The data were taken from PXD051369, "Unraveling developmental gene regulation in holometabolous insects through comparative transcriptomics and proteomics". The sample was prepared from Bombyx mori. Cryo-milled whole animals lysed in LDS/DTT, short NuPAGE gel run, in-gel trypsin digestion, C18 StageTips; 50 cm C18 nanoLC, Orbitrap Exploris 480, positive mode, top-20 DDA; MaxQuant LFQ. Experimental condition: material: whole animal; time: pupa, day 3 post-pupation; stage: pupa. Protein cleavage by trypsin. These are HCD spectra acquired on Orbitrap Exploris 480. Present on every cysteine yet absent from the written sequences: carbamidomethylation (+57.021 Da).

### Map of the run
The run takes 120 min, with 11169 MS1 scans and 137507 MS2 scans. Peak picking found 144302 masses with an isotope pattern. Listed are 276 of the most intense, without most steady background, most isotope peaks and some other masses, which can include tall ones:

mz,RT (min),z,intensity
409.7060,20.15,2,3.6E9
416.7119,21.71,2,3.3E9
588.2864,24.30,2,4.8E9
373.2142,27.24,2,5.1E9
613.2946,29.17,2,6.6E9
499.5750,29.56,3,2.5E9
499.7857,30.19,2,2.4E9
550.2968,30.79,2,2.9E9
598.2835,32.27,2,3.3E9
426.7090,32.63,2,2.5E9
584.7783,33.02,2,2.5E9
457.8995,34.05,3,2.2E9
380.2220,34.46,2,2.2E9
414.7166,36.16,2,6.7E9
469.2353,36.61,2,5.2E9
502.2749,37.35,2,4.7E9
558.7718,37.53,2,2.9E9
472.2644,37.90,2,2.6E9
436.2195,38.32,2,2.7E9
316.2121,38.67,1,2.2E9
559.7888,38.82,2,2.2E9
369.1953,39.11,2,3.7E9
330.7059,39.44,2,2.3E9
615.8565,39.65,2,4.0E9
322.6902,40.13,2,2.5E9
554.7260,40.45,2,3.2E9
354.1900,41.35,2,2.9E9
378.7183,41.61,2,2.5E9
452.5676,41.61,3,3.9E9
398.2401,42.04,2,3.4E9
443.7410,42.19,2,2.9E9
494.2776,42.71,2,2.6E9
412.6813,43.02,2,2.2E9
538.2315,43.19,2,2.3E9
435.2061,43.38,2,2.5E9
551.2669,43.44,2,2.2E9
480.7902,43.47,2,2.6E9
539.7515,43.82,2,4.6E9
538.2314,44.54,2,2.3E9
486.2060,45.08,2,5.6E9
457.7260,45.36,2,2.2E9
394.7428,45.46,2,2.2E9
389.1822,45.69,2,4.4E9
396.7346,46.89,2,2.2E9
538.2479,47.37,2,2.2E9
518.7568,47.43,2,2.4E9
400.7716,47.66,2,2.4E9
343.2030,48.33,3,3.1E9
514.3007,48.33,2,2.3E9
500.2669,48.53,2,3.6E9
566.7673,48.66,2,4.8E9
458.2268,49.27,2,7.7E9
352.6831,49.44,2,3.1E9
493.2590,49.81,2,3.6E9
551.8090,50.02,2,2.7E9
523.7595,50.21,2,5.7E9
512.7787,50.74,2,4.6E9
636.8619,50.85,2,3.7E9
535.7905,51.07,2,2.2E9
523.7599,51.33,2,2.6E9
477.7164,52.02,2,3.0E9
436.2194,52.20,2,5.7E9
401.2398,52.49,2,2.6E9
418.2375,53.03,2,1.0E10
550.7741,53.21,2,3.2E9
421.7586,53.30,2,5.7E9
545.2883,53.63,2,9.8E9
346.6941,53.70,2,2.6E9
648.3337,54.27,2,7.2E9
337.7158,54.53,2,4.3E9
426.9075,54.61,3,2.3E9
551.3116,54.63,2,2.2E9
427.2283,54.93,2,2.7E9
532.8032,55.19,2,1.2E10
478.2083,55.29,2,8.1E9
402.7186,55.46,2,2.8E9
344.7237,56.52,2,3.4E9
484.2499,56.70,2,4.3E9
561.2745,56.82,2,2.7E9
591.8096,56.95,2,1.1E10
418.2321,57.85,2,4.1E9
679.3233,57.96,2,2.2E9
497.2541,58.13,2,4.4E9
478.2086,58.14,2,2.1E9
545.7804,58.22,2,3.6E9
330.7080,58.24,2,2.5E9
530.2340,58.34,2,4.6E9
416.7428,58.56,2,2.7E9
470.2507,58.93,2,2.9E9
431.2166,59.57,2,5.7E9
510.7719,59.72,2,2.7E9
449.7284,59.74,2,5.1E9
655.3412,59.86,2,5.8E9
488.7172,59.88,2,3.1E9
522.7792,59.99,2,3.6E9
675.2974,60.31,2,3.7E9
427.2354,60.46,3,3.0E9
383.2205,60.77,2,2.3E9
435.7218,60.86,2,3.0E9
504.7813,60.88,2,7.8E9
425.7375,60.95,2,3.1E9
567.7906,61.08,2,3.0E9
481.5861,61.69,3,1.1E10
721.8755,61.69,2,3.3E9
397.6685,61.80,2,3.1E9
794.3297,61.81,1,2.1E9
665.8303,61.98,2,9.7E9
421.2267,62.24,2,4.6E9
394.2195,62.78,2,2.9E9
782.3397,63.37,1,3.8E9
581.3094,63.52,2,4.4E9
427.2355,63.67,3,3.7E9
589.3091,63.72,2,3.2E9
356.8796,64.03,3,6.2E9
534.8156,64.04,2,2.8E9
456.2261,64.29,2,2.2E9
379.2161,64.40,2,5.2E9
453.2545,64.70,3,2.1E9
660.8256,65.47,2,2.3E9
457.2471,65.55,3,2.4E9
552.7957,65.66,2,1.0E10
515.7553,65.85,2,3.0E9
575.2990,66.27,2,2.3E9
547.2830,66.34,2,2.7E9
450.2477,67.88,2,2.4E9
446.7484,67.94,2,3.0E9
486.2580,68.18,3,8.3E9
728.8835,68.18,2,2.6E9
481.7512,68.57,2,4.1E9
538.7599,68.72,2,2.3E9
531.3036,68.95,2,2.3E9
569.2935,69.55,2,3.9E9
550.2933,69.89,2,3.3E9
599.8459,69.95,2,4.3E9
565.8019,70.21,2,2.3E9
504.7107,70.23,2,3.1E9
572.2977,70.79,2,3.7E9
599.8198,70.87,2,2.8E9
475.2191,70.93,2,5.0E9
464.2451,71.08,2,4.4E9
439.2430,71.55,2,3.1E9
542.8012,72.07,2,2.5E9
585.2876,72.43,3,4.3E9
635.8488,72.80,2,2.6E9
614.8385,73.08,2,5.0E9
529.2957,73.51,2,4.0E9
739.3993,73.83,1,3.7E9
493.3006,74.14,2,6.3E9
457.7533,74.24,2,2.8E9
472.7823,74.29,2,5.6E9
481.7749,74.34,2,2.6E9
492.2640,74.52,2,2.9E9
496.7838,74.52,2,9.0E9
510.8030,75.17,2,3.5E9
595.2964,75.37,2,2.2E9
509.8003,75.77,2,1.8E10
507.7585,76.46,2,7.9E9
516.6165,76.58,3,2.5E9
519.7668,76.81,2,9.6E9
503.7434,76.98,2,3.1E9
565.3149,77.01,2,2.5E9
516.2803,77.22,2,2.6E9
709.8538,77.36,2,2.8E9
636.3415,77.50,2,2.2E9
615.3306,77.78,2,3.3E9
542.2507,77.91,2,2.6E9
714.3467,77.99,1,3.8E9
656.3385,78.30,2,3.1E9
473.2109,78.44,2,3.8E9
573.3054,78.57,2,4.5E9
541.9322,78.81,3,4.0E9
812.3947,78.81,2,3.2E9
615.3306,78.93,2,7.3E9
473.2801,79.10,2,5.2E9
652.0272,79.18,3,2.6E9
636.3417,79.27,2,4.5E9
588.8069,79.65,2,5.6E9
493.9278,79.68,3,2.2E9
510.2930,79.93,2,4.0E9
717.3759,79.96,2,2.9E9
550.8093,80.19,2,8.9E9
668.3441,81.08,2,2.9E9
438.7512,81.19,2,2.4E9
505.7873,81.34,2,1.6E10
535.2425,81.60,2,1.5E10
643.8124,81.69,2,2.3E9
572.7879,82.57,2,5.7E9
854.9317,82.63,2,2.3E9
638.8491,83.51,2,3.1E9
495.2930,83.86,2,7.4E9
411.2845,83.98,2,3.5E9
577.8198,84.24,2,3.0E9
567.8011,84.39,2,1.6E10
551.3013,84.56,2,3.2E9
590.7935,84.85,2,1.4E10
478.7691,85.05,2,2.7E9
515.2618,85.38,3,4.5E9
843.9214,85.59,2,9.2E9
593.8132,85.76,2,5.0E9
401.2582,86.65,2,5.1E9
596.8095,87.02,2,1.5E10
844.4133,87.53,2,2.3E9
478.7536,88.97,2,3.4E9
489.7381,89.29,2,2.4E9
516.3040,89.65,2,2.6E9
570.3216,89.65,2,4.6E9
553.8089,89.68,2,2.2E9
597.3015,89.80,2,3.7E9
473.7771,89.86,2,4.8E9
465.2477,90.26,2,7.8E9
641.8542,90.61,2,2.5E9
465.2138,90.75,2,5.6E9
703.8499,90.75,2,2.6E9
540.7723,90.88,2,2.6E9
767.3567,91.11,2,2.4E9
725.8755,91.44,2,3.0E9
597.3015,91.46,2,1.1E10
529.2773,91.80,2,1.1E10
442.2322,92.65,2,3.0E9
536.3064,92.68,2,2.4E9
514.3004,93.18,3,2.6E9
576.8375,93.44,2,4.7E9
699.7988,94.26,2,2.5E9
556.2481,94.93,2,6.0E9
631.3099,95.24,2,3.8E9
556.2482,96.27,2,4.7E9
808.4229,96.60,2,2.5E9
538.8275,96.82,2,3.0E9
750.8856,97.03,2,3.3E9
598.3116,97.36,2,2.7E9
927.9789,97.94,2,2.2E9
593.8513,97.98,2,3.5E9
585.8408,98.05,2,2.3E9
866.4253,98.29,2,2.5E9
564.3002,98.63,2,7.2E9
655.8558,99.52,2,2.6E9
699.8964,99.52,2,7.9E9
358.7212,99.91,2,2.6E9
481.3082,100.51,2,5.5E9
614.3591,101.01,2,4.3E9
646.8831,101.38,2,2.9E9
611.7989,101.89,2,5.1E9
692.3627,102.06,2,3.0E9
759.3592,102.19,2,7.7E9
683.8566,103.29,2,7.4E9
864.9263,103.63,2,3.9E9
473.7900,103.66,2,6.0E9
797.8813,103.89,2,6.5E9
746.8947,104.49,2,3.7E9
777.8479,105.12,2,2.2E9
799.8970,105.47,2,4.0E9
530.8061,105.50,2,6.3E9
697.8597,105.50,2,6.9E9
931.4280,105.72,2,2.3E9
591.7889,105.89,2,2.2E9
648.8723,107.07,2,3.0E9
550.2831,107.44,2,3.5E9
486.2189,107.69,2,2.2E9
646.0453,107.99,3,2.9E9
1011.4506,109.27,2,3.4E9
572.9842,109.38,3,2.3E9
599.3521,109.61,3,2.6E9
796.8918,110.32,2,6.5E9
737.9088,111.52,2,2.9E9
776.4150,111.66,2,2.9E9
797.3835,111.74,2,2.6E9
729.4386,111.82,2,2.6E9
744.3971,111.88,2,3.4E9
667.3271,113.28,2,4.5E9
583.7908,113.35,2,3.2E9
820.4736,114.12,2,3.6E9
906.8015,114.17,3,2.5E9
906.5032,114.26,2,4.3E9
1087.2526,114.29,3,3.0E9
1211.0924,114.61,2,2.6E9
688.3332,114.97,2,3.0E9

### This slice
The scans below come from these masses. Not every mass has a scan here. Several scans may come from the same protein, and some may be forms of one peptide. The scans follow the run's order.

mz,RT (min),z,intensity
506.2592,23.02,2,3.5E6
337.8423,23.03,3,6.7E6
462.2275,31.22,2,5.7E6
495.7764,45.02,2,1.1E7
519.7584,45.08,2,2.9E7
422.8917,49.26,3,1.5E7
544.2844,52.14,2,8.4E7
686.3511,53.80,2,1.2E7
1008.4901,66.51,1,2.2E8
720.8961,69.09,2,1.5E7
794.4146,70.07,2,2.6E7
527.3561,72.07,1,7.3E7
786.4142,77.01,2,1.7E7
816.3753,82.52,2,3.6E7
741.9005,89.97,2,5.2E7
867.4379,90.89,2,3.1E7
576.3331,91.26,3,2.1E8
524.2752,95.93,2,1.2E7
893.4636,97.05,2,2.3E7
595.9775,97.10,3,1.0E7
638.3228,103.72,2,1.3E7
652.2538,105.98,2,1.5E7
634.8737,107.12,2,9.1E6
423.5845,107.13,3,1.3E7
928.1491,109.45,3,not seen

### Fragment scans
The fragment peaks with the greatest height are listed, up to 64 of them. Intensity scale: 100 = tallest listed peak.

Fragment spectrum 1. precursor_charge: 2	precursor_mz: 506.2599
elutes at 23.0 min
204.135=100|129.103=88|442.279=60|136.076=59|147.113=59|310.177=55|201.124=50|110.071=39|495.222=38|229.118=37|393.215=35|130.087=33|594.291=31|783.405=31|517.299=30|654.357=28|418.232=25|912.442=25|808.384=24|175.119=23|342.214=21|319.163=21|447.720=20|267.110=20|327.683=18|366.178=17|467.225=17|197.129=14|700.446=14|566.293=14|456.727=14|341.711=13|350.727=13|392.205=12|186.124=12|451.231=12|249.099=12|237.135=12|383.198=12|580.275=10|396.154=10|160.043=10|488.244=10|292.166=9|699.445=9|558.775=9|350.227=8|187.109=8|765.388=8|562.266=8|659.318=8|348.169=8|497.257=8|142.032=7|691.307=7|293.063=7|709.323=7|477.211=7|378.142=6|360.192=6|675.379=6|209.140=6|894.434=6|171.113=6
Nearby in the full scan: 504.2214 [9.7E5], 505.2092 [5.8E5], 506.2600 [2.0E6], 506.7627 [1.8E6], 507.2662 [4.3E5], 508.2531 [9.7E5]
Leading candidate: VEEHVVDGK (confident, 99%)
From: RNA-splicing ligase RtcB homolog (101739631, A0A8R2AGW5)
Peak labels: {"H immonium": 110.071, "y1-H2O": 129.103, "y1-NH3": 130.087, "y1": 147.113, "y2-H2O": 186.124, "y2-NH3": 187.109, "a2": 201.124, "y2": 204.135, "int. HV-CO": 209.140, "b2": 229.118, "int. HV": 237.135, "int. EH-H2O": 249.099, "int. EH": 267.110, "y3": 319.163, "y6^2": 327.683, "int. EHV-H2O": 348.169, "int. EHV": 366.178, "int. EEH-H2O": 378.142, "y7-H2O^2": 383.198, "y7^2": 392.205, "int. EEH": 396.154, "y4": 418.232, "y8-H2O^2": 447.720, "int. HVVD": 451.231, "y8^2": 456.727, "a4": 467.225, "b4-H2O": 477.211, "b4": 495.222, "precursor-H2O^2": 497.257, "y5": 517.299, "a5": 566.293, "b5": 594.291, "y6": 654.357, "y7-H2O": 765.388, "y7": 783.405, "b7": 808.384, "y8-H2O": 894.434, "y8": 912.442}

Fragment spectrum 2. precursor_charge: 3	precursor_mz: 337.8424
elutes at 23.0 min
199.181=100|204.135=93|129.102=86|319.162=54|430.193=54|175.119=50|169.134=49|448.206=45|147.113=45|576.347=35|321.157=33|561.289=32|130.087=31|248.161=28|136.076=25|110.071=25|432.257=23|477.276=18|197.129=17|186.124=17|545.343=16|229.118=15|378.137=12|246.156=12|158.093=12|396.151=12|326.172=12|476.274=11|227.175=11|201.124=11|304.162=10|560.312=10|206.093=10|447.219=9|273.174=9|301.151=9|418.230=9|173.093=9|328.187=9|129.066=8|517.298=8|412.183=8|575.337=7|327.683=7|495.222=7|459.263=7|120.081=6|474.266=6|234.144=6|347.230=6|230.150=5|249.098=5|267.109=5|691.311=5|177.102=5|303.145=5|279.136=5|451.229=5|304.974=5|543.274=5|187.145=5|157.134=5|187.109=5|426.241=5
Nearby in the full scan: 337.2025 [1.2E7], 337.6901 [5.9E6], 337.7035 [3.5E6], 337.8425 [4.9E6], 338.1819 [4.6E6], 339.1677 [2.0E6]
The same neutral mass as scan 1, in a different charge state and at about the same time. Recurring here: that scan's b2, b4, y1, y2, y3, y4, y5 and y6^2.
Leading candidate: VEEHVVDGK (confident, 99%)
From: RNA-splicing ligase RtcB homolog (101739631, A0A8R2AGW5)
Peak labels: {"H immonium": 110.071, "y1-H2O": 129.102, "y1-NH3": 130.087, "y1": 147.113, "y2-H2O": 186.124, "y2-NH3": 187.109, "a2": 201.124, "y2": 204.135, "b2": 229.118, "y3-H2O": 301.151, "y3": 319.162, "y6^2": 327.683, "int. EEH": 396.151, "y4": 418.230, "int. HVVD": 451.229, "b4": 495.222, "y5": 517.298}

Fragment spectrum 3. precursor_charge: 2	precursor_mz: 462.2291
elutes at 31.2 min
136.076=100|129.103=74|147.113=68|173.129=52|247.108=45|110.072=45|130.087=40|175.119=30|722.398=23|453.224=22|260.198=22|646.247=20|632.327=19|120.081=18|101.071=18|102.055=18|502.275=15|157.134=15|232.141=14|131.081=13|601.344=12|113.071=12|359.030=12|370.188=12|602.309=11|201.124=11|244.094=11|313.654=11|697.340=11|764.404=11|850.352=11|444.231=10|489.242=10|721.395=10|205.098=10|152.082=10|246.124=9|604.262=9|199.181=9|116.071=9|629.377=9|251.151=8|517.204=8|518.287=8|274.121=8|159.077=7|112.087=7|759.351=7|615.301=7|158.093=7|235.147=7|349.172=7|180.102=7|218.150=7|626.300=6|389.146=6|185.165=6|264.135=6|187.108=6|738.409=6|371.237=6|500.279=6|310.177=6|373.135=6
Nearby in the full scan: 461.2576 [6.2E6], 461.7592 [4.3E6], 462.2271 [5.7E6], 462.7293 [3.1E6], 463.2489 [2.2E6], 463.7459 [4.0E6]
Leading candidate: QYNEEIK (confident, 98%)
From: RNA-splicing ligase RtcB homolog (101739631, A0A8R2AGW5)
Peak labels: {"a1": 101.071, "E immonium": 102.055, "y1-H2O": 129.103, "y1-NH3": 130.087, "Y immonium": 136.076, "y1": 147.113, "y2": 260.198, "a2": 264.135, "b2-H2O": 274.121, "int. NEE": 373.135, "b3-NH3": 389.146, "precursor-H2O^2": 453.224, "y4-H2O": 500.279, "b4-H2O": 517.204, "y4": 518.287, "y5-NH3": 615.301, "y5": 632.327, "b5-H2O": 646.247}

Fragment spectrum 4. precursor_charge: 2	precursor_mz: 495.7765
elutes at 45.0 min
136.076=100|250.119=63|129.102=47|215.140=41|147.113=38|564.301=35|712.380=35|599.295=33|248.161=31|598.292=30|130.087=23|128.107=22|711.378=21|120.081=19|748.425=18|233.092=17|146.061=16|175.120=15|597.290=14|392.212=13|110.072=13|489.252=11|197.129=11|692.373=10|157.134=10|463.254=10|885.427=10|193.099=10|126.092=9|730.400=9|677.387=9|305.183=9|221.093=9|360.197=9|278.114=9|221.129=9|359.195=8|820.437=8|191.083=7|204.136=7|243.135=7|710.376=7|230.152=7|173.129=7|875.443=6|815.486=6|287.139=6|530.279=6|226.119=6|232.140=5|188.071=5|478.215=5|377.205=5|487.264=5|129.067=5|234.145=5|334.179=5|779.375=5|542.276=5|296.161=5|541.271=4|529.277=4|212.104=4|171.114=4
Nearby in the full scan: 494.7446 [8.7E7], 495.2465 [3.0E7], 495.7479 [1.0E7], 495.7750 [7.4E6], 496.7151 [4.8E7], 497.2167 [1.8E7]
Leading candidate: EIAITASTGK (confident, 99%)
From: Protein unc-13 homolog 4B (A0A8R2C972)
Peak labels: {"y1-H2O": 129.102, "y1-NH3": 130.087, "y1": 147.113, "y2": 204.136, "a2": 215.140, "b2": 243.135, "b3-H2O": 296.161, "y3": 305.183, "y4": 392.212, "y5": 463.254, "precursor-NH3^2": 487.264, "y6": 564.301, "y7": 677.387, "y8": 748.425}

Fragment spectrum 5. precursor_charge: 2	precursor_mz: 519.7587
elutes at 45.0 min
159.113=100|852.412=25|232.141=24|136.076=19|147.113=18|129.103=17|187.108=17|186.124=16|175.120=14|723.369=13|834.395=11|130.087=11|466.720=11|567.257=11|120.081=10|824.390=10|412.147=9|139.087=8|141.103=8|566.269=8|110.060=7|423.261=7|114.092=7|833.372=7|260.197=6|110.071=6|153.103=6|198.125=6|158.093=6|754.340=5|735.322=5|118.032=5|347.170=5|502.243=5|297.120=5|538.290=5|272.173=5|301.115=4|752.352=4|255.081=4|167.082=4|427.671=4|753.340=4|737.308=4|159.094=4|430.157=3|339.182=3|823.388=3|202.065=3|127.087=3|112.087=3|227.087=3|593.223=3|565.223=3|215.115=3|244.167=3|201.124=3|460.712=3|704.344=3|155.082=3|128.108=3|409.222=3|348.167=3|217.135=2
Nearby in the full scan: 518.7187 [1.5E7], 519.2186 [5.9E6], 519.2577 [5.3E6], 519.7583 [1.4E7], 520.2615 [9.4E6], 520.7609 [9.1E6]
Leading candidate: SVEGQDYLK (confident, 99%)
From: RNA-splicing ligase RtcB homolog (101739631, A0A8R2AGW5)
Peak labels: {"y1-H2O": 129.103, "y1-NH3": 130.087, "Y immonium": 136.076, "y1": 147.113, "a2": 159.113, "b2": 187.108, "y2": 260.197, "int. GQD": 301.115, "y3": 423.261, "int. EGQD": 430.157, "y4": 538.290, "y6": 723.369, "y7-H2O": 834.395, "y7": 852.412}

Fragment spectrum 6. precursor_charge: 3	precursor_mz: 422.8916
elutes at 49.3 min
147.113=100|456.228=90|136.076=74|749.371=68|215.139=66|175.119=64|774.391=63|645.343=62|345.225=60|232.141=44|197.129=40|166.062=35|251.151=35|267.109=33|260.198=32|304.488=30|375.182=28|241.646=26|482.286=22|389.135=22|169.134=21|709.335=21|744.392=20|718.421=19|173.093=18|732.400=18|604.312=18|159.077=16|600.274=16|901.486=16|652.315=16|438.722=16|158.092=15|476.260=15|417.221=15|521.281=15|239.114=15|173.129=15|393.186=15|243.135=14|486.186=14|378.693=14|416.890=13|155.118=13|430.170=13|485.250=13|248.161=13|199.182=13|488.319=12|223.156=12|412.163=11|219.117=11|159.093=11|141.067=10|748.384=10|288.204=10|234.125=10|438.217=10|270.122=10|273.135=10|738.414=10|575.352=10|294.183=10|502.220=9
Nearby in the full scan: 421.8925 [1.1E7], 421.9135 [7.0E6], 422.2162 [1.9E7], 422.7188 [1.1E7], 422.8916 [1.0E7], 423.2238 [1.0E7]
Leading candidate: ELIHEYHLGR (confident, 99%)
From: Protein unc-13 homolog 4B (A0A8R2C972)
Peak labels: {"Y immonium": 136.076, "y1-NH3": 158.092, "y1": 175.119, "a2": 215.139, "int. IH-CO": 223.156, "y2": 232.141, "int. HE-CO": 239.114, "y4^2": 241.646, "b2": 243.135, "int. IH": 251.151, "int. HE": 267.109, "y7^3": 304.488, "y3": 345.225, "y6-H2O^2": 378.693, "int. HEY-H2O": 412.163, "precursor-H2O^3": 416.890, "precursor-NH3^3": 417.221, "int. HEY": 430.170, "y7^2": 456.228, "y4": 482.286, "b5-H2O": 604.312, "y5": 645.343, "y6": 774.391}

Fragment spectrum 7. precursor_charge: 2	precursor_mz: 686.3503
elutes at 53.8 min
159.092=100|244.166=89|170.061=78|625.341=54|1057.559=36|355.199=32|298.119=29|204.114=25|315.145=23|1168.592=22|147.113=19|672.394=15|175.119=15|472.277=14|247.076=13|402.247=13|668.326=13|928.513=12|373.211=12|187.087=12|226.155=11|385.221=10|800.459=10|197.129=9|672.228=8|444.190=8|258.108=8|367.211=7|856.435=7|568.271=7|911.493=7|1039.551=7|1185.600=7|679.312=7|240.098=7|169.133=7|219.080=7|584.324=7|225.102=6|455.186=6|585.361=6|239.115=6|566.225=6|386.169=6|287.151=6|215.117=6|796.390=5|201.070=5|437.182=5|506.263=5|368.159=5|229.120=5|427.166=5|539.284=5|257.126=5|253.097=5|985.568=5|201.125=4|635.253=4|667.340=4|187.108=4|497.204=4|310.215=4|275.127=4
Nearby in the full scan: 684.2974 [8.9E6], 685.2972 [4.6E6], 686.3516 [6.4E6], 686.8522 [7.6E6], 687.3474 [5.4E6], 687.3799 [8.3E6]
Leading candidate: WQEQQSIVEPK (confident, 99%)
From: Protein unc-13 homolog 4B (A0A8R2C972)
Peak labels: {"y1": 147.113, "W immonium": 159.092, "int. SI": 201.125, "y2-H2O": 226.155, "int. VE": 229.120, "int. QE-H2O": 240.098, "y2": 244.166, "int. QQ": 257.126, "int. QE": 258.108, "a2": 287.151, "b2-NH3": 298.119, "b2": 315.145, "y3-H2O": 355.199, "int. QEQ-H2O": 368.159, "y3": 373.211, "int. QEQ": 386.169, "b3-NH3": 427.166, "b3": 444.190, "y4": 472.277, "y5": 585.361, "y6": 672.394, "y7": 800.459, "y8-NH3": 911.493, "y8": 928.513, "y9-H2O": 1039.551, "y9": 1057.559, "y10-NH3": 1168.592}

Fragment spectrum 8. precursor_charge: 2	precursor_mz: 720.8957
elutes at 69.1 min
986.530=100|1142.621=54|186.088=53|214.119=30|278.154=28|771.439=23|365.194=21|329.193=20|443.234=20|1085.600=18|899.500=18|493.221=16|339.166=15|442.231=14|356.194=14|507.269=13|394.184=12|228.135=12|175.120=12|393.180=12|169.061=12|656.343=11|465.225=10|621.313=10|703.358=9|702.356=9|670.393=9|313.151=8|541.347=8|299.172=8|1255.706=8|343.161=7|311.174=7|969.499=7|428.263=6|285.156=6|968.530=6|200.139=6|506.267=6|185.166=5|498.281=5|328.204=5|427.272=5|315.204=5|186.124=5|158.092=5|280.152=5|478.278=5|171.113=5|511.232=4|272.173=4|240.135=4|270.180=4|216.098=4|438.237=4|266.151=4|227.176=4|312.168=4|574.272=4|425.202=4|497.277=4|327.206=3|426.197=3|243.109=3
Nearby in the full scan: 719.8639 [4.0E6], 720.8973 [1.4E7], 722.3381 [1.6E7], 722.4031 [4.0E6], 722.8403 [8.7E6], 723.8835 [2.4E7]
Leading candidate: ANLGVSQTELVGPR (confident, 99%)
From: Major facilitator superfamily (MFS) profile domain-containing protein (A0A8R2M0F0)
Peak labels: {"a2": 158.092, "b2-NH3": 169.061, "int. LG": 171.113, "y1": 175.120, "b2": 186.088, "int. NL-CO": 200.139, "int. SQ": 216.098, "int. NL": 228.135, "int. LGV": 270.180, "y2": 272.173, "int. NLG": 285.156, "b3": 299.172, "y3-NH3": 312.168, "y3": 329.193, "b4-NH3": 339.166, "b4": 356.194, "y4": 428.263, "b5-NH3": 438.237, "y5": 541.347, "y6": 670.393, "y7": 771.439, "y8": 899.500, "y9-NH3": 969.499, "y9": 986.530, "y10": 1085.600, "y11": 1142.621, "y12": 1255.706}

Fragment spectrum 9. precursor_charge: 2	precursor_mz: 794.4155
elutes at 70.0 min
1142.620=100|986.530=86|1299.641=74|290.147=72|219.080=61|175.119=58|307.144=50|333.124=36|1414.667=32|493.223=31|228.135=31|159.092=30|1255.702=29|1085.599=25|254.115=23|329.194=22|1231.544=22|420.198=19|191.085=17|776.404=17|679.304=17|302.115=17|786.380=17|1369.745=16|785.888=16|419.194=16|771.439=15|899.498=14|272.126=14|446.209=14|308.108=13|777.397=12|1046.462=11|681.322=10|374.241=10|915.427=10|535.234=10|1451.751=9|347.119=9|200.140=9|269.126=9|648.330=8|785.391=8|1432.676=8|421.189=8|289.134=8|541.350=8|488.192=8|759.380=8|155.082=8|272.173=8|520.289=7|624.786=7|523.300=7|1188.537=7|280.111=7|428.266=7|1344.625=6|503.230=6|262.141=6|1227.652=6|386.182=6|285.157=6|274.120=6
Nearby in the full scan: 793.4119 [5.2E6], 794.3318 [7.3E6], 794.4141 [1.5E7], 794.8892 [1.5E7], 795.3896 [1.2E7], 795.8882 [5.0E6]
Relative to scan 8, this peptide measures about 147.04 Da heavier. Shared peaks include scan 8's y4, y5, y7, y8, y9, y10, y11 and y12. Shifted by that mass: that scan's b2 to 333.124 (b3 here), b3 to 446.209 (b4 here), b4 to 503.230 (b5 here).
Leading candidate: M(+15.99)ANLGVSQTELVGPR (confident, 99%)
From: Major facilitator superfamily (MFS) profile domain-containing protein (A0A8R2M0F0)
Peak labels: {"b2-CH4SO": 155.082, "y1": 175.119, "a2": 191.085, "int. NL-CO": 200.140, "b2": 219.080, "int. NL": 228.135, "b3-CH4SO": 269.126, "y2": 272.173, "int. NLG": 285.157, "y3": 329.194, "b3": 333.124, "y4": 428.266, "b4": 446.209, "b5": 503.230, "y5": 541.350, "y7": 771.439, "y8": 899.498, "y9": 986.530, "y10": 1085.599, "y11": 1142.620, "y12": 1255.702, "b13-NH3": 1299.641, "y13": 1369.745}

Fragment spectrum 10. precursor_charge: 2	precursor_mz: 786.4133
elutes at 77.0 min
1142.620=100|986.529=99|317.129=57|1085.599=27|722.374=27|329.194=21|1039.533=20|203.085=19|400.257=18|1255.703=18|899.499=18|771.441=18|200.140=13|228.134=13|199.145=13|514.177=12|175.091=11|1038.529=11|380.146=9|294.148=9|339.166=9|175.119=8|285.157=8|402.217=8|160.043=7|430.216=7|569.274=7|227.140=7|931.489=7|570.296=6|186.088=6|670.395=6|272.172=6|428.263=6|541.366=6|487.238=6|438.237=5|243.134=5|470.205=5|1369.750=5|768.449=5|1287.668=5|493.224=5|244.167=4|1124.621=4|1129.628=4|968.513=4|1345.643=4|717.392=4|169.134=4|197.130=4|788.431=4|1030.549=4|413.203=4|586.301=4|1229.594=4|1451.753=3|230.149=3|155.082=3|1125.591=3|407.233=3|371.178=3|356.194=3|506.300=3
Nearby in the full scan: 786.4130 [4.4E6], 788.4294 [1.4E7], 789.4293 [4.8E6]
Relative to scan 9, this peptide measures about 16.00 Da lighter. Shared peaks include scan 9's y4, y7, y8, y9, y10, y11, y12 and y13. Moved by the same mass: that scan's b3 to 317.129, b4 to 430.216, b5 to 487.238.
Leading candidate: MANLGVSQTELVGPR (confident, 99%)
From: Major facilitator superfamily (MFS) profile domain-containing protein (A0A8R2M0F0)
Peak labels: {"int. GP": 155.082, "a2": 175.091, "y1": 175.119, "int. AN": 186.088, "int. NL-CO": 200.140, "b2": 203.085, "int. NL": 228.134, "int. EL": 243.134, "y2": 272.172, "int. NLG": 285.157, "b3": 317.129, "y3": 329.194, "int. ANLG": 356.194, "a4": 402.217, "y4": 428.263, "b4": 430.216, "b5-NH3": 470.205, "b5": 487.238, "b6-NH3": 569.274, "b6": 586.301, "y6": 670.395, "y7": 771.441, "y8": 899.499, "y9-H2O": 968.513, "y9": 986.529, "y10": 1085.599, "y11-NH3": 1125.591, "y11": 1142.620, "y12": 1255.703, "y13": 1369.750}

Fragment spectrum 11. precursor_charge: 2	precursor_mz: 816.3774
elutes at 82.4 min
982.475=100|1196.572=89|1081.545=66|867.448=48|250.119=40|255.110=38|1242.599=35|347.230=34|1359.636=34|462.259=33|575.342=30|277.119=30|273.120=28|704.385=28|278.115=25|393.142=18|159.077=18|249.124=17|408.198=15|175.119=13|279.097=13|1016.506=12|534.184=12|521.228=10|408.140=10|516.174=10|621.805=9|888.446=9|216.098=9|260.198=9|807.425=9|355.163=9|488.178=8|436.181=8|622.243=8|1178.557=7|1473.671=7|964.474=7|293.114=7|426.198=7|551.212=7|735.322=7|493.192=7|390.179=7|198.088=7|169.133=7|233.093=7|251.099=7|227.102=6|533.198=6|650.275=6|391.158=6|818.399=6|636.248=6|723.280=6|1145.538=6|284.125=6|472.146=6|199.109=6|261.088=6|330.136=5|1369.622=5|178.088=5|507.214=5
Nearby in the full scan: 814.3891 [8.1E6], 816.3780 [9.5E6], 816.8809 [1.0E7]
Leading candidate: GTNYDVDYELDSLK (confident, 99%)
From: Major facilitator superfamily (MFS) profile domain-containing protein (A0A8R2M0F0)
Peak labels: {"b2": 159.077, "int. TN-H2O": 198.088, "int. TN": 216.098, "int. NY-CO": 250.119, "b3-H2O": 255.110, "y2": 260.198, "b3": 273.120, "int. NY": 278.115, "int. YD": 279.097, "int. YE": 293.114, "y3": 347.230, "int. NYD": 393.142, "int. DYE": 408.140, "b4": 436.181, "y4": 462.259, "int. YDVD": 493.192, "int. VDYE": 507.214, "int. DYEL": 521.228, "b5-H2O": 533.198, "b5-NH3": 534.184, "b5": 551.212, "y5": 575.342, "b6": 650.275, "y6": 704.385, "y7": 867.448, "y8-H2O": 964.474, "y8": 982.475, "y9": 1081.545, "y10-H2O": 1178.557, "y10": 1196.572, "y11": 1359.636, "y12": 1473.671}

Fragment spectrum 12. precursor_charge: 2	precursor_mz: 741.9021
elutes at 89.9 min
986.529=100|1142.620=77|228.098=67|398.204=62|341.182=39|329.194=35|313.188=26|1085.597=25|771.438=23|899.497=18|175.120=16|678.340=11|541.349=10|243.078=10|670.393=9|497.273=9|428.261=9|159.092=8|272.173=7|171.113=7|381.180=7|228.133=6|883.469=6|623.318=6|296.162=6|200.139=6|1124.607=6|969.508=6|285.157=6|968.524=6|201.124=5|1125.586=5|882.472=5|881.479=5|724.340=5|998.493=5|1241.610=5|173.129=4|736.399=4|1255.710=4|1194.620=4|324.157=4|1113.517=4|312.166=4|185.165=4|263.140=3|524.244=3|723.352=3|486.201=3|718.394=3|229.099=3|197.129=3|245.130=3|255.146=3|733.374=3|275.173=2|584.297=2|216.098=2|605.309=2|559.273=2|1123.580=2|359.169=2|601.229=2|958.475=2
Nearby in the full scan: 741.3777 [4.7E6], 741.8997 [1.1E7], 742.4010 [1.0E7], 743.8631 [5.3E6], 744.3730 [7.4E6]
Relative to scan 8, this peptide measures about 42.01 Da heavier. Recurring here: that scan's y5, y6, y7, y8, y9, y10, y11 and y12. Moved by the same mass: that scan's b2 to 228.098, b3 to 341.182, b4 to 398.204.
Leading candidate: (+42.01)-ANLGVSQTELVGPR (confident, 99%)
From: Major facilitator superfamily (MFS) profile domain-containing protein (A0A8R2M0F0)
Peak labels: {"int. LG": 171.113, "y1": 175.120, "int. NL-CO": 200.139, "int. SQ": 216.098, "b2": 228.098, "int. NL": 228.133, "y2-NH3": 255.146, "y2": 272.173, "int. NLG": 285.157, "y3-NH3": 312.166, "a3": 313.188, "b3-NH3": 324.157, "y3": 329.194, "b3": 341.182, "b4-NH3": 381.180, "b4": 398.204, "y4": 428.261, "b5": 497.273, "y5": 541.349, "y6": 670.393, "y7": 771.438, "y8-H2O": 881.479, "y8-NH3": 882.472, "y8": 899.497, "y9-H2O": 968.524, "y9-NH3": 969.508, "y9": 986.529, "y10": 1085.597, "y11-H2O": 1124.607, "y11-NH3": 1125.586, "y11": 1142.620, "y12": 1255.710}

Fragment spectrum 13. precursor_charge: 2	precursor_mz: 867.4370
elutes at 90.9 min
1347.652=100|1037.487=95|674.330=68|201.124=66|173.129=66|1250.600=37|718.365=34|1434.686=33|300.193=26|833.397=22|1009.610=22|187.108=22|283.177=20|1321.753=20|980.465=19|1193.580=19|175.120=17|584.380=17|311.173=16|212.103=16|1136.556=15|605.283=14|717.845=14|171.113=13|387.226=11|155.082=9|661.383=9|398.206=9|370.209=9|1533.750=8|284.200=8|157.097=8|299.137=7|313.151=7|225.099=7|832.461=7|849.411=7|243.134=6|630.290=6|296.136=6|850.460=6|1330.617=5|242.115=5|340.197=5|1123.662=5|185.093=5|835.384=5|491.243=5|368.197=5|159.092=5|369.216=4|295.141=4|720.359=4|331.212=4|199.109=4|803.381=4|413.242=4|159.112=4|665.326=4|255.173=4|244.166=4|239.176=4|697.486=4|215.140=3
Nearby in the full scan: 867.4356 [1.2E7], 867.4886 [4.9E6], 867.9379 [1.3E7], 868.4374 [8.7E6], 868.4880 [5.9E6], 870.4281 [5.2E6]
Leading candidate: SIVSPGGVGFDINCGVR (confident, 99%)
From: RNA-splicing ligase RtcB homolog (101739631, A0A8R2AGW5)
Peak labels: {"int. PG": 155.082, "int. GV": 157.097, "int. VS-CO": 159.112, "a2": 173.129, "y1": 175.120, "int. SP": 185.093, "int. VS": 187.108, "b2": 201.124, "int. PGG": 212.103, "int. SPG": 242.115, "int. SPGG": 299.137, "b3": 300.193, "int. PGGV": 311.173, "y3": 331.212, "int. PGGVG": 368.197, "b4-H2O": 369.216, "b4": 387.226, "y4": 491.243, "y5": 605.283, "y13-H2O^2": 665.326, "y13^2": 674.330, "y14^2": 717.845, "y6": 718.365, "y7": 833.397, "y8": 980.465, "y9": 1037.487, "y10": 1136.556, "y11": 1193.580, "y12": 1250.600, "y13-NH3": 1330.617, "y13": 1347.652, "y14": 1434.686, "y15": 1533.750}
Probably mixed in: VAIEPTNPSQLPQLVK (2+, m/z 867.50): b2 171.113, b3 284.200, b4 413.242, y5 584.380, y9 1009.610, y12 1321.753

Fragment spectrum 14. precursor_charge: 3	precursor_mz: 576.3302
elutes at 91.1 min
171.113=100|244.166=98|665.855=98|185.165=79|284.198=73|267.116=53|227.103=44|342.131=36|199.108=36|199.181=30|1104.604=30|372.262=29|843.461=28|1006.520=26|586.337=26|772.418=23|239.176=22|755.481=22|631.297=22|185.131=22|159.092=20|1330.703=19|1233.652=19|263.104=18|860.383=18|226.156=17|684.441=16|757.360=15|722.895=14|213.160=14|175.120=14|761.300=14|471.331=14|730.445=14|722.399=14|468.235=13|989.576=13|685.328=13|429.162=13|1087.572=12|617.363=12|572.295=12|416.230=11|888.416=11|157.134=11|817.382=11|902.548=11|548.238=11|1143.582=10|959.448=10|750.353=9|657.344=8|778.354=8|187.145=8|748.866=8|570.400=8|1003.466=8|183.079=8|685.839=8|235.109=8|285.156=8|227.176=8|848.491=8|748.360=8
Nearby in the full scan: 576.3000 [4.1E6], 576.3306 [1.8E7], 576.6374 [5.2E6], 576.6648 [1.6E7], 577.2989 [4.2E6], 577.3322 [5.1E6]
Leading candidate: VALLPEDSFANVVKPK (confident, 99%)
From: Protein unc-13 homolog 4B (A0A8R2C972)
Peak labels: {"int. AL-CO": 157.134, "b2": 171.113, "int. AL": 185.131, "int. PE-CO": 199.108, "int. LL-CO": 199.181, "y2-H2O": 226.156, "int. PE": 227.103, "int. LL": 227.176, "int. SF": 235.109, "y2": 244.166, "b3": 284.198, "int. ANV": 285.156, "int. PED": 342.131, "y3": 372.262, "int. PEDS": 429.162, "y4": 471.331, "y5": 570.400, "y12-NH3^2": 657.344, "y12^2": 665.855, "y6": 684.441, "y13^2": 722.399, "y13^2 M+1": 722.895, "y7": 755.481, "y8": 902.548, "y9": 989.576, "y10-NH3": 1087.572, "y10": 1104.604, "y11": 1233.652, "y12": 1330.703}

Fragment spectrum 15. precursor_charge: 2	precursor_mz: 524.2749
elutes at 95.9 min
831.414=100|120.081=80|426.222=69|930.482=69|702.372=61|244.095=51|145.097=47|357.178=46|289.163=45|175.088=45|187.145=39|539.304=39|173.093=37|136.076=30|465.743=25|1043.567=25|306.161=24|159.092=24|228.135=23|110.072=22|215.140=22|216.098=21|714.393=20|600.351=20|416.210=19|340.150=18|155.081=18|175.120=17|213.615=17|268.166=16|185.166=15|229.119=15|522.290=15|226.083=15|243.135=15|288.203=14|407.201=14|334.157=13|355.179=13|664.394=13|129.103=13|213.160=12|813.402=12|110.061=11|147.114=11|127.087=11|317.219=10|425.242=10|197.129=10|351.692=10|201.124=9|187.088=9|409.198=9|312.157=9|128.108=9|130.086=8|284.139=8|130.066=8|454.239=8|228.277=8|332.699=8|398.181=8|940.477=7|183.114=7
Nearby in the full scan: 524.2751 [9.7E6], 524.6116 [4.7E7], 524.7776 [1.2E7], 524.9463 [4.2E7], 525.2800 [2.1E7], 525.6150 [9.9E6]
Leading candidate: FWNPWAVK (probable, 90%)
From: Uncharacterized protein (101742697, A0A8R1WIY9)
Peak labels: {"F immonium": 120.081, "y1-H2O": 129.103, "y1-NH3": 130.086, "y1": 147.114, "W immonium": 159.092, "a2": 306.161, "y3": 317.219, "b2": 334.157, "y5": 600.351, "y6": 714.393}
Probably mixed in: ATLNELVEYIHGGR (3+, m/z 524.61): b2 173.093, y1 175.120, y3 289.163, y4 426.222, y5 539.304, y6 702.372, y7 831.414, y8 930.482, y9 1043.567

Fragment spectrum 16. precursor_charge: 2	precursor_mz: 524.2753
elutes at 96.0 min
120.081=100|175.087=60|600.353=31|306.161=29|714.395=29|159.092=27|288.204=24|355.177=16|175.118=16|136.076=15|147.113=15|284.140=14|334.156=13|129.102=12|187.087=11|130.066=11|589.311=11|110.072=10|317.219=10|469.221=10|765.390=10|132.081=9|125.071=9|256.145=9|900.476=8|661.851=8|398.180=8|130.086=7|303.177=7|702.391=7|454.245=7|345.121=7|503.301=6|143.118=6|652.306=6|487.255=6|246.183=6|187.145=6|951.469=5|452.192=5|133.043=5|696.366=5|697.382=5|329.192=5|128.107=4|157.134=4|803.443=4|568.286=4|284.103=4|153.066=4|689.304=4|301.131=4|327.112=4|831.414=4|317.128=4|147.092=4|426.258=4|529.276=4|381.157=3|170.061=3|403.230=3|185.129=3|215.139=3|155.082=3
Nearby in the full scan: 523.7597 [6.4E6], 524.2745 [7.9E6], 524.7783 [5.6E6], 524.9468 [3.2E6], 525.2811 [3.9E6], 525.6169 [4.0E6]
Same precursor as scan 15 and at about the same time. Shared peaks include scan 15's b2, y1, y3, y5 and y6.
Leading candidate: FWNPWAVK (confident, 99%)
From: Uncharacterized protein (101742697, A0A8R1WIY9)
Peak labels: {"F immonium": 120.081, "y1-H2O": 129.102, "y1-NH3": 130.086, "y1": 147.113, "W immonium": 159.092, "y2": 246.183, "int. PW-CO": 256.145, "int. PW": 284.140, "int. WN": 301.131, "a2": 306.161, "y3": 317.219, "b2": 334.156, "int. PWA": 355.177, "int. PWAV": 454.245, "int. NPWA": 469.221, "y4": 503.301, "y5": 600.353, "y6": 714.395, "y7": 900.476}

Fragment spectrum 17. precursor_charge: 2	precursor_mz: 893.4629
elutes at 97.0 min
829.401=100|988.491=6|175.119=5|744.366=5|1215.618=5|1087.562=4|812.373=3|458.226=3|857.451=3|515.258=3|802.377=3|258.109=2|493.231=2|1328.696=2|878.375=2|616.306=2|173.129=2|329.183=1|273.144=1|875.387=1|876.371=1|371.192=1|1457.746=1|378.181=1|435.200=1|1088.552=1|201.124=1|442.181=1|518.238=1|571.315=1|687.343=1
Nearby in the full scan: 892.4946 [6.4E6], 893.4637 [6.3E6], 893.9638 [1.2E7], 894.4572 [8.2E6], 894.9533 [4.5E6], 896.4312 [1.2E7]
Leading candidate: SLQEIQVMLGATPQDR (confident, 99%)
From: Major facilitator superfamily (MFS) profile domain-containing protein (A0A8R2M0F0)
Peak labels: {"a2": 173.129, "y1": 175.119, "b2": 201.124, "b3": 329.183, "int. LQE": 371.192, "b4": 458.226, "y4": 515.258, "b5": 571.315, "y5": 616.306, "y6": 687.343, "y7": 744.366, "y8": 857.451, "y9": 988.491, "y10": 1087.562, "y11": 1215.618, "y12": 1328.696, "y13": 1457.746}

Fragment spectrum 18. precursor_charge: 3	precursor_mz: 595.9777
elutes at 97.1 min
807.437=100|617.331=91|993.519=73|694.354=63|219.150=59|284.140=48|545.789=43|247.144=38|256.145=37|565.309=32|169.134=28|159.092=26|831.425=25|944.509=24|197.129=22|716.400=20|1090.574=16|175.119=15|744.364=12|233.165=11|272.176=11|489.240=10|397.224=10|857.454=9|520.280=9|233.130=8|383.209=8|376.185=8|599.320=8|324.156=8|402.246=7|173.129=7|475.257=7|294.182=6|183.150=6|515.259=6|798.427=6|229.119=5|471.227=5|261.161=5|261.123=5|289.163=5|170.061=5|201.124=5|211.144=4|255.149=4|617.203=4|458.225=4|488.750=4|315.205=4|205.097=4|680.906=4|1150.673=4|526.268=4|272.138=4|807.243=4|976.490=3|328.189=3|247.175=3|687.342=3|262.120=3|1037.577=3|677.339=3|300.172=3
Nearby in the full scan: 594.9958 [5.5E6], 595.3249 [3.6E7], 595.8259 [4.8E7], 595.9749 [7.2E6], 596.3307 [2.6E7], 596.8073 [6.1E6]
The same neutral mass as scan 17, in a different charge state and at about the same time. The peaks in common include that scan's b2, b4, y1, y4, y6, y7 and y8.
Leading candidate: SLQEIQVMLGATPQDR (probable, 90%)
From: Major facilitator superfamily (MFS) profile domain-containing protein (A0A8R2M0F0)
Peak labels: {"a2": 173.129, "y1": 175.119, "b2": 201.124, "y2-H2O": 272.138, "b4": 458.225, "y4": 515.259, "y6": 687.342, "y7": 744.364, "y8": 857.454}

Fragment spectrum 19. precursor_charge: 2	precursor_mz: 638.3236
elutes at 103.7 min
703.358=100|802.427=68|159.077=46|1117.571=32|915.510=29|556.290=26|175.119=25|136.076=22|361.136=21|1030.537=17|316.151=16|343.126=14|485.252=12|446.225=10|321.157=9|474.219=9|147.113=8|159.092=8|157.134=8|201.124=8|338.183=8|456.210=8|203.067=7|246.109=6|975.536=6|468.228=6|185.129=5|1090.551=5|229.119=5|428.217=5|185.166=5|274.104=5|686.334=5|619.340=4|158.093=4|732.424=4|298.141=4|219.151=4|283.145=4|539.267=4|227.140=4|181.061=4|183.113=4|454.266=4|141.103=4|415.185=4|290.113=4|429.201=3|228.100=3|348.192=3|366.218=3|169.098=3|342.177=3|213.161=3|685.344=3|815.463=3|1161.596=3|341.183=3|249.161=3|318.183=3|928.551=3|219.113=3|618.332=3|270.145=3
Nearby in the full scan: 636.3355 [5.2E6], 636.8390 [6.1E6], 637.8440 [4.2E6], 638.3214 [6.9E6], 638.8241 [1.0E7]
Leading candidate: SASDLVFAFYR (confident, 99%)
From: Uncharacterized protein (A0A8R2DK21)
Peak labels: {"Y immonium": 136.076, "y1-NH3": 158.093, "b2": 159.077, "y1": 175.119, "int. LV-CO": 185.166, "int. DL-CO": 201.124, "int. SD": 203.067, "int. LV": 213.161, "int. FA": 219.113, "b3-H2O": 228.100, "int. DL": 229.119, "b3": 246.109, "int. ASD": 274.104, "int. SDL-H2O": 298.141, "int. SDL": 316.151, "int. VFA": 318.183, "y2-NH3": 321.157, "y2": 338.183, "b4-H2O": 343.126, "b4": 361.136, "a5": 446.225, "b5-H2O": 456.210, "y3-NH3": 468.228, "b5": 474.219, "y3": 485.252, "y4-NH3": 539.267, "y4": 556.290, "y5-NH3": 686.334, "y5": 703.358, "y6": 802.427, "y7": 915.510, "y8": 1030.537, "y9": 1117.571}

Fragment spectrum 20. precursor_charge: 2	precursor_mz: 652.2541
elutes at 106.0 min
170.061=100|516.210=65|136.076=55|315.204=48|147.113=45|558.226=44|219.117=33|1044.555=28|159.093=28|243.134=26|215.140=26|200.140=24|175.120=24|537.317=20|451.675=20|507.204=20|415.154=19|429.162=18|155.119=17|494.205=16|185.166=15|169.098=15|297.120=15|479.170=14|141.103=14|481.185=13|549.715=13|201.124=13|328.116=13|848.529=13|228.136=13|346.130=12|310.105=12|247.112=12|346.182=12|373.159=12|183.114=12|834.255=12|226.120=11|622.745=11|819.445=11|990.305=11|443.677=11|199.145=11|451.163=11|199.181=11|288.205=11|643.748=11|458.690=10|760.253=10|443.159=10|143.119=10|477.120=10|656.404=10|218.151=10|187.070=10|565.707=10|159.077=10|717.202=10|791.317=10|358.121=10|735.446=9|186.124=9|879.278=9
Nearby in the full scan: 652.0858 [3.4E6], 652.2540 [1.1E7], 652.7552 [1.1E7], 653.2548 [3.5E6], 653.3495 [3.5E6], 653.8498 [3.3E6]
Leading candidate: unknown

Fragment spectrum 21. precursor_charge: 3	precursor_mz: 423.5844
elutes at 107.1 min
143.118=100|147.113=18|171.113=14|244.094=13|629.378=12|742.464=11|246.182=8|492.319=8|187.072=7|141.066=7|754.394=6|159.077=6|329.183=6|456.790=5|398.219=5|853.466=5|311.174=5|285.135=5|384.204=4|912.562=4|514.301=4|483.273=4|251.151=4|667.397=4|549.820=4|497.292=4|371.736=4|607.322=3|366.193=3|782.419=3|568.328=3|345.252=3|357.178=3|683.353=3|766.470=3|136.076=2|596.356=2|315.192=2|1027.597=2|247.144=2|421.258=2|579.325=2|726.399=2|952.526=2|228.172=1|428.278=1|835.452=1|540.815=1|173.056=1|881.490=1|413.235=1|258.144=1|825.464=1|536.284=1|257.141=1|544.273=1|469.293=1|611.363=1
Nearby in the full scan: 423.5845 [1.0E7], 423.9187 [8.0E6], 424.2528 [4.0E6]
Leading candidate: GIADGLLHFVVK (confident, 99%)
From: Protein unc-13 homolog 4B (A0A8R2C972)
Peak labels: {"a2": 143.118, "y1": 147.113, "int. AD-CO": 159.077, "b2": 171.113, "int. DG": 173.056, "int. AD": 187.072, "y2-H2O": 228.172, "int. ADG": 244.094, "y2": 246.182, "int. FV": 247.144, "int. LH": 251.151, "int. HF-CO": 257.141, "int. HF": 285.135, "y5^2": 315.192, "a4": 329.183, "y3": 345.252, "b4": 357.178, "y6^2": 371.736, "int. HFV": 384.204, "int. LHF": 398.219, "int. GLLH": 421.258, "y7^2": 428.278, "y8^2": 456.790, "int. HFVV": 483.273, "y4": 492.319, "int. LHFV": 497.292, "y9^2": 514.301, "y10-H2O^2": 540.815, "y10^2": 549.820, "y5": 629.378, "y6": 742.464, "y8": 912.562, "y9": 1027.597}

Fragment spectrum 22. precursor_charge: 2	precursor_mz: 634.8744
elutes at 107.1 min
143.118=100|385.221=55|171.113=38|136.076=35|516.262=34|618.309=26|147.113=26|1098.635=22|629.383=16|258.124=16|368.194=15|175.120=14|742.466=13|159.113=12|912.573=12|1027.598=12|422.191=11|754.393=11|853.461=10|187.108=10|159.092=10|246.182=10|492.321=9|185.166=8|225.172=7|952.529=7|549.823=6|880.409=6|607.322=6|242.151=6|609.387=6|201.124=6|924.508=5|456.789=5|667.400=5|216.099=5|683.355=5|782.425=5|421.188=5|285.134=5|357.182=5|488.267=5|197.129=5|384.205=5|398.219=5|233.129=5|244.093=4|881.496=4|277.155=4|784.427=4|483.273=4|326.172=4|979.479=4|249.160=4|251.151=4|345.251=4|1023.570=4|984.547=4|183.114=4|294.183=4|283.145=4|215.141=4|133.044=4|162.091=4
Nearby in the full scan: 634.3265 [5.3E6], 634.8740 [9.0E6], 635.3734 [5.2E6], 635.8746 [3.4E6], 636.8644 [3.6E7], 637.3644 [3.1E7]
The same neutral mass as scan 21, in a different charge state and at about the same time. The peaks in common include scan 21's y3, y4, y5, y6, y8, y8^2, y9 and y10^2.
Leading candidate: GIADGLLHFVVK (confident, 99%)
From: Protein unc-13 homolog 4B (A0A8R2C972)
Peak labels: {"a2": 143.118, "y1": 147.113, "b2": 171.113, "b3": 242.151, "int. ADG": 244.093, "y2": 246.182, "int. LH": 251.151, "int. HF": 285.134, "y3": 345.251, "b4": 357.182, "int. HFV": 384.205, "int. LHF": 398.219, "y8^2": 456.789, "int. HFVV": 483.273, "y4": 492.321, "y10^2": 549.823, "y5": 629.383, "y6": 742.466, "y8": 912.573, "b9": 924.508, "b10": 1023.570, "y9": 1027.598, "y10": 1098.635}

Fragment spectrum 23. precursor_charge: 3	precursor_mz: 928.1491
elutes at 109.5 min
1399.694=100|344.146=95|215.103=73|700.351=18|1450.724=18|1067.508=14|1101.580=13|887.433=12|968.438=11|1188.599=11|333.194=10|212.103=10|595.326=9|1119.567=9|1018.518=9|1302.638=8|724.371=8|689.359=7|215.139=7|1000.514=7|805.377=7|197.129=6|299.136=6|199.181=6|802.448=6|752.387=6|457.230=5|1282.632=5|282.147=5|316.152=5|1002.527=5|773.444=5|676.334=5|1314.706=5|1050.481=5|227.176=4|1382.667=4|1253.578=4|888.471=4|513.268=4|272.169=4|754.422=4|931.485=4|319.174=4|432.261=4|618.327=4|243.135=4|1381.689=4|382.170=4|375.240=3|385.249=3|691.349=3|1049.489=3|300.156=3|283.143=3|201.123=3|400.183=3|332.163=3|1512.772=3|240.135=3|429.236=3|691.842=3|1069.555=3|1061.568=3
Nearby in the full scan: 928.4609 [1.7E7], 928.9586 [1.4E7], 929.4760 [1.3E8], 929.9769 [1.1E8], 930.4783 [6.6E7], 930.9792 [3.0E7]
Leading candidate: LITGIAGGAFCVTAPAYTSEIAQDSIR (probable, 90%)
From: Major facilitator superfamily (MFS) profile domain-containing protein (A0A8R2M0F0)
Peak labels: {"a2": 199.181, "b2": 227.176, "y3": 375.240, "b4": 385.249, "y5": 618.327, "y6": 689.359, "y14-H2O^2": 752.387, "y7": 802.448, "y8": 931.485, "y9-H2O": 1000.514, "y9": 1018.518, "y10": 1119.567, "y11": 1282.632, "b14-H2O": 1314.706, "y13": 1450.724}

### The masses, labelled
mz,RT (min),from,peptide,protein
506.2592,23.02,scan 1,VEEHVVDGK,RNA-splicing ligase RtcB homolog (A0A8R2AGW5)
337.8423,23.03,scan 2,VEEHVVDGK,RNA-splicing ligase RtcB homolog (A0A8R2AGW5)
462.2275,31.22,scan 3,QYNEEIK,RNA-splicing ligase RtcB homolog (A0A8R2AGW5)
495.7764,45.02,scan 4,EIAITASTGK,Protein unc-13 homolog 4B (A0A8R2C972)
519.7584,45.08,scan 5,SVEGQDYLK,RNA-splicing ligase RtcB homolog (A0A8R2AGW5)
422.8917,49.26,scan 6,ELIHEYHLGR,Protein unc-13 homolog 4B (A0A8R2C972)
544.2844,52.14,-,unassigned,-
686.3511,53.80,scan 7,WQEQQSIVEPK,Protein unc-13 homolog 4B (A0A8R2C972)
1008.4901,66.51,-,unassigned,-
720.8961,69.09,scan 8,ANLGVSQTELVGPR,Major facilitator superfamily (MFS) profile domain-containing protein (A0A8R2M0F0)
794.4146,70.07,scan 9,M(+15.99)ANLGVSQTELVGPR,Major facilitator superfamily (MFS) profile domain-containing protein (A0A8R2M0F0)
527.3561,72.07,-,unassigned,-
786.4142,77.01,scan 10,MANLGVSQTELVGPR,Major facilitator superfamily (MFS) profile domain-containing protein (A0A8R2M0F0)
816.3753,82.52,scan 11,GTNYDVDYELDSLK,Major facilitator superfamily (MFS) profile domain-containing protein (A0A8R2M0F0)
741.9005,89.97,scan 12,(+42.01)-ANLGVSQTELVGPR,Major facilitator superfamily (MFS) profile domain-containing protein (A0A8R2M0F0)
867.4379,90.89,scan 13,SIVSPGGVGFDINCGVR,RNA-splicing ligase RtcB homolog (A0A8R2AGW5)
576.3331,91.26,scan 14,VALLPEDSFANVVKPK,Protein unc-13 homolog 4B (A0A8R2C972)
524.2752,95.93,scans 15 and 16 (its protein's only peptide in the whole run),FWNPWAVK,Uncharacterized protein (A0A8R1WIY9) (rests on one peptide)
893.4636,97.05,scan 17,SLQEIQVMLGATPQDR,Major facilitator superfamily (MFS) profile domain-containing protein (A0A8R2M0F0)
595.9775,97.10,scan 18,SLQEIQVMLGATPQDR,Major facilitator superfamily (MFS) profile domain-containing protein (A0A8R2M0F0)
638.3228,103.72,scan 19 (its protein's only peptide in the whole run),SASDLVFAFYR,Uncharacterized protein (A0A8R2DK21) (rests on one peptide)
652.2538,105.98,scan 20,unassigned,-
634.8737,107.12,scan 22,GIADGLLHFVVK,Protein unc-13 homolog 4B (A0A8R2C972)
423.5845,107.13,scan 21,GIADGLLHFVVK,Protein unc-13 homolog 4B (A0A8R2C972)
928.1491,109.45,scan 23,LITGIAGGAFCVTAPAYTSEIAQDSIR,Major facilitator superfamily (MFS) profile domain-containing protein (A0A8R2M0F0)

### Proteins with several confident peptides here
- Scans 1, 2, 3, 5 and 13: 4 peptides of RNA-splicing ligase RtcB homolog (101739631, A0A8R2AGW5). These scans cover residues 5-11, 110-126, 301-309 and 359-367 of its 506 residues.
- Scans 4, 6, 7, 14, 21 and 22: 5 peptides of Protein unc-13 homolog 4B (A0A8R2C972). These scans cover residues 554-563, 1284-1304, 1344-1359 and 1385-1396 of its 1478 residues.
- Scans 8, 9, 10, 11, 12, 17, 18 and 23: 5 peptides of Major facilitator superfamily (MFS) profile domain-containing protein (A0A8R2M0F0). These scans cover residues 63-77, 190-216, 289-302 and 524-539 of its 545 residues.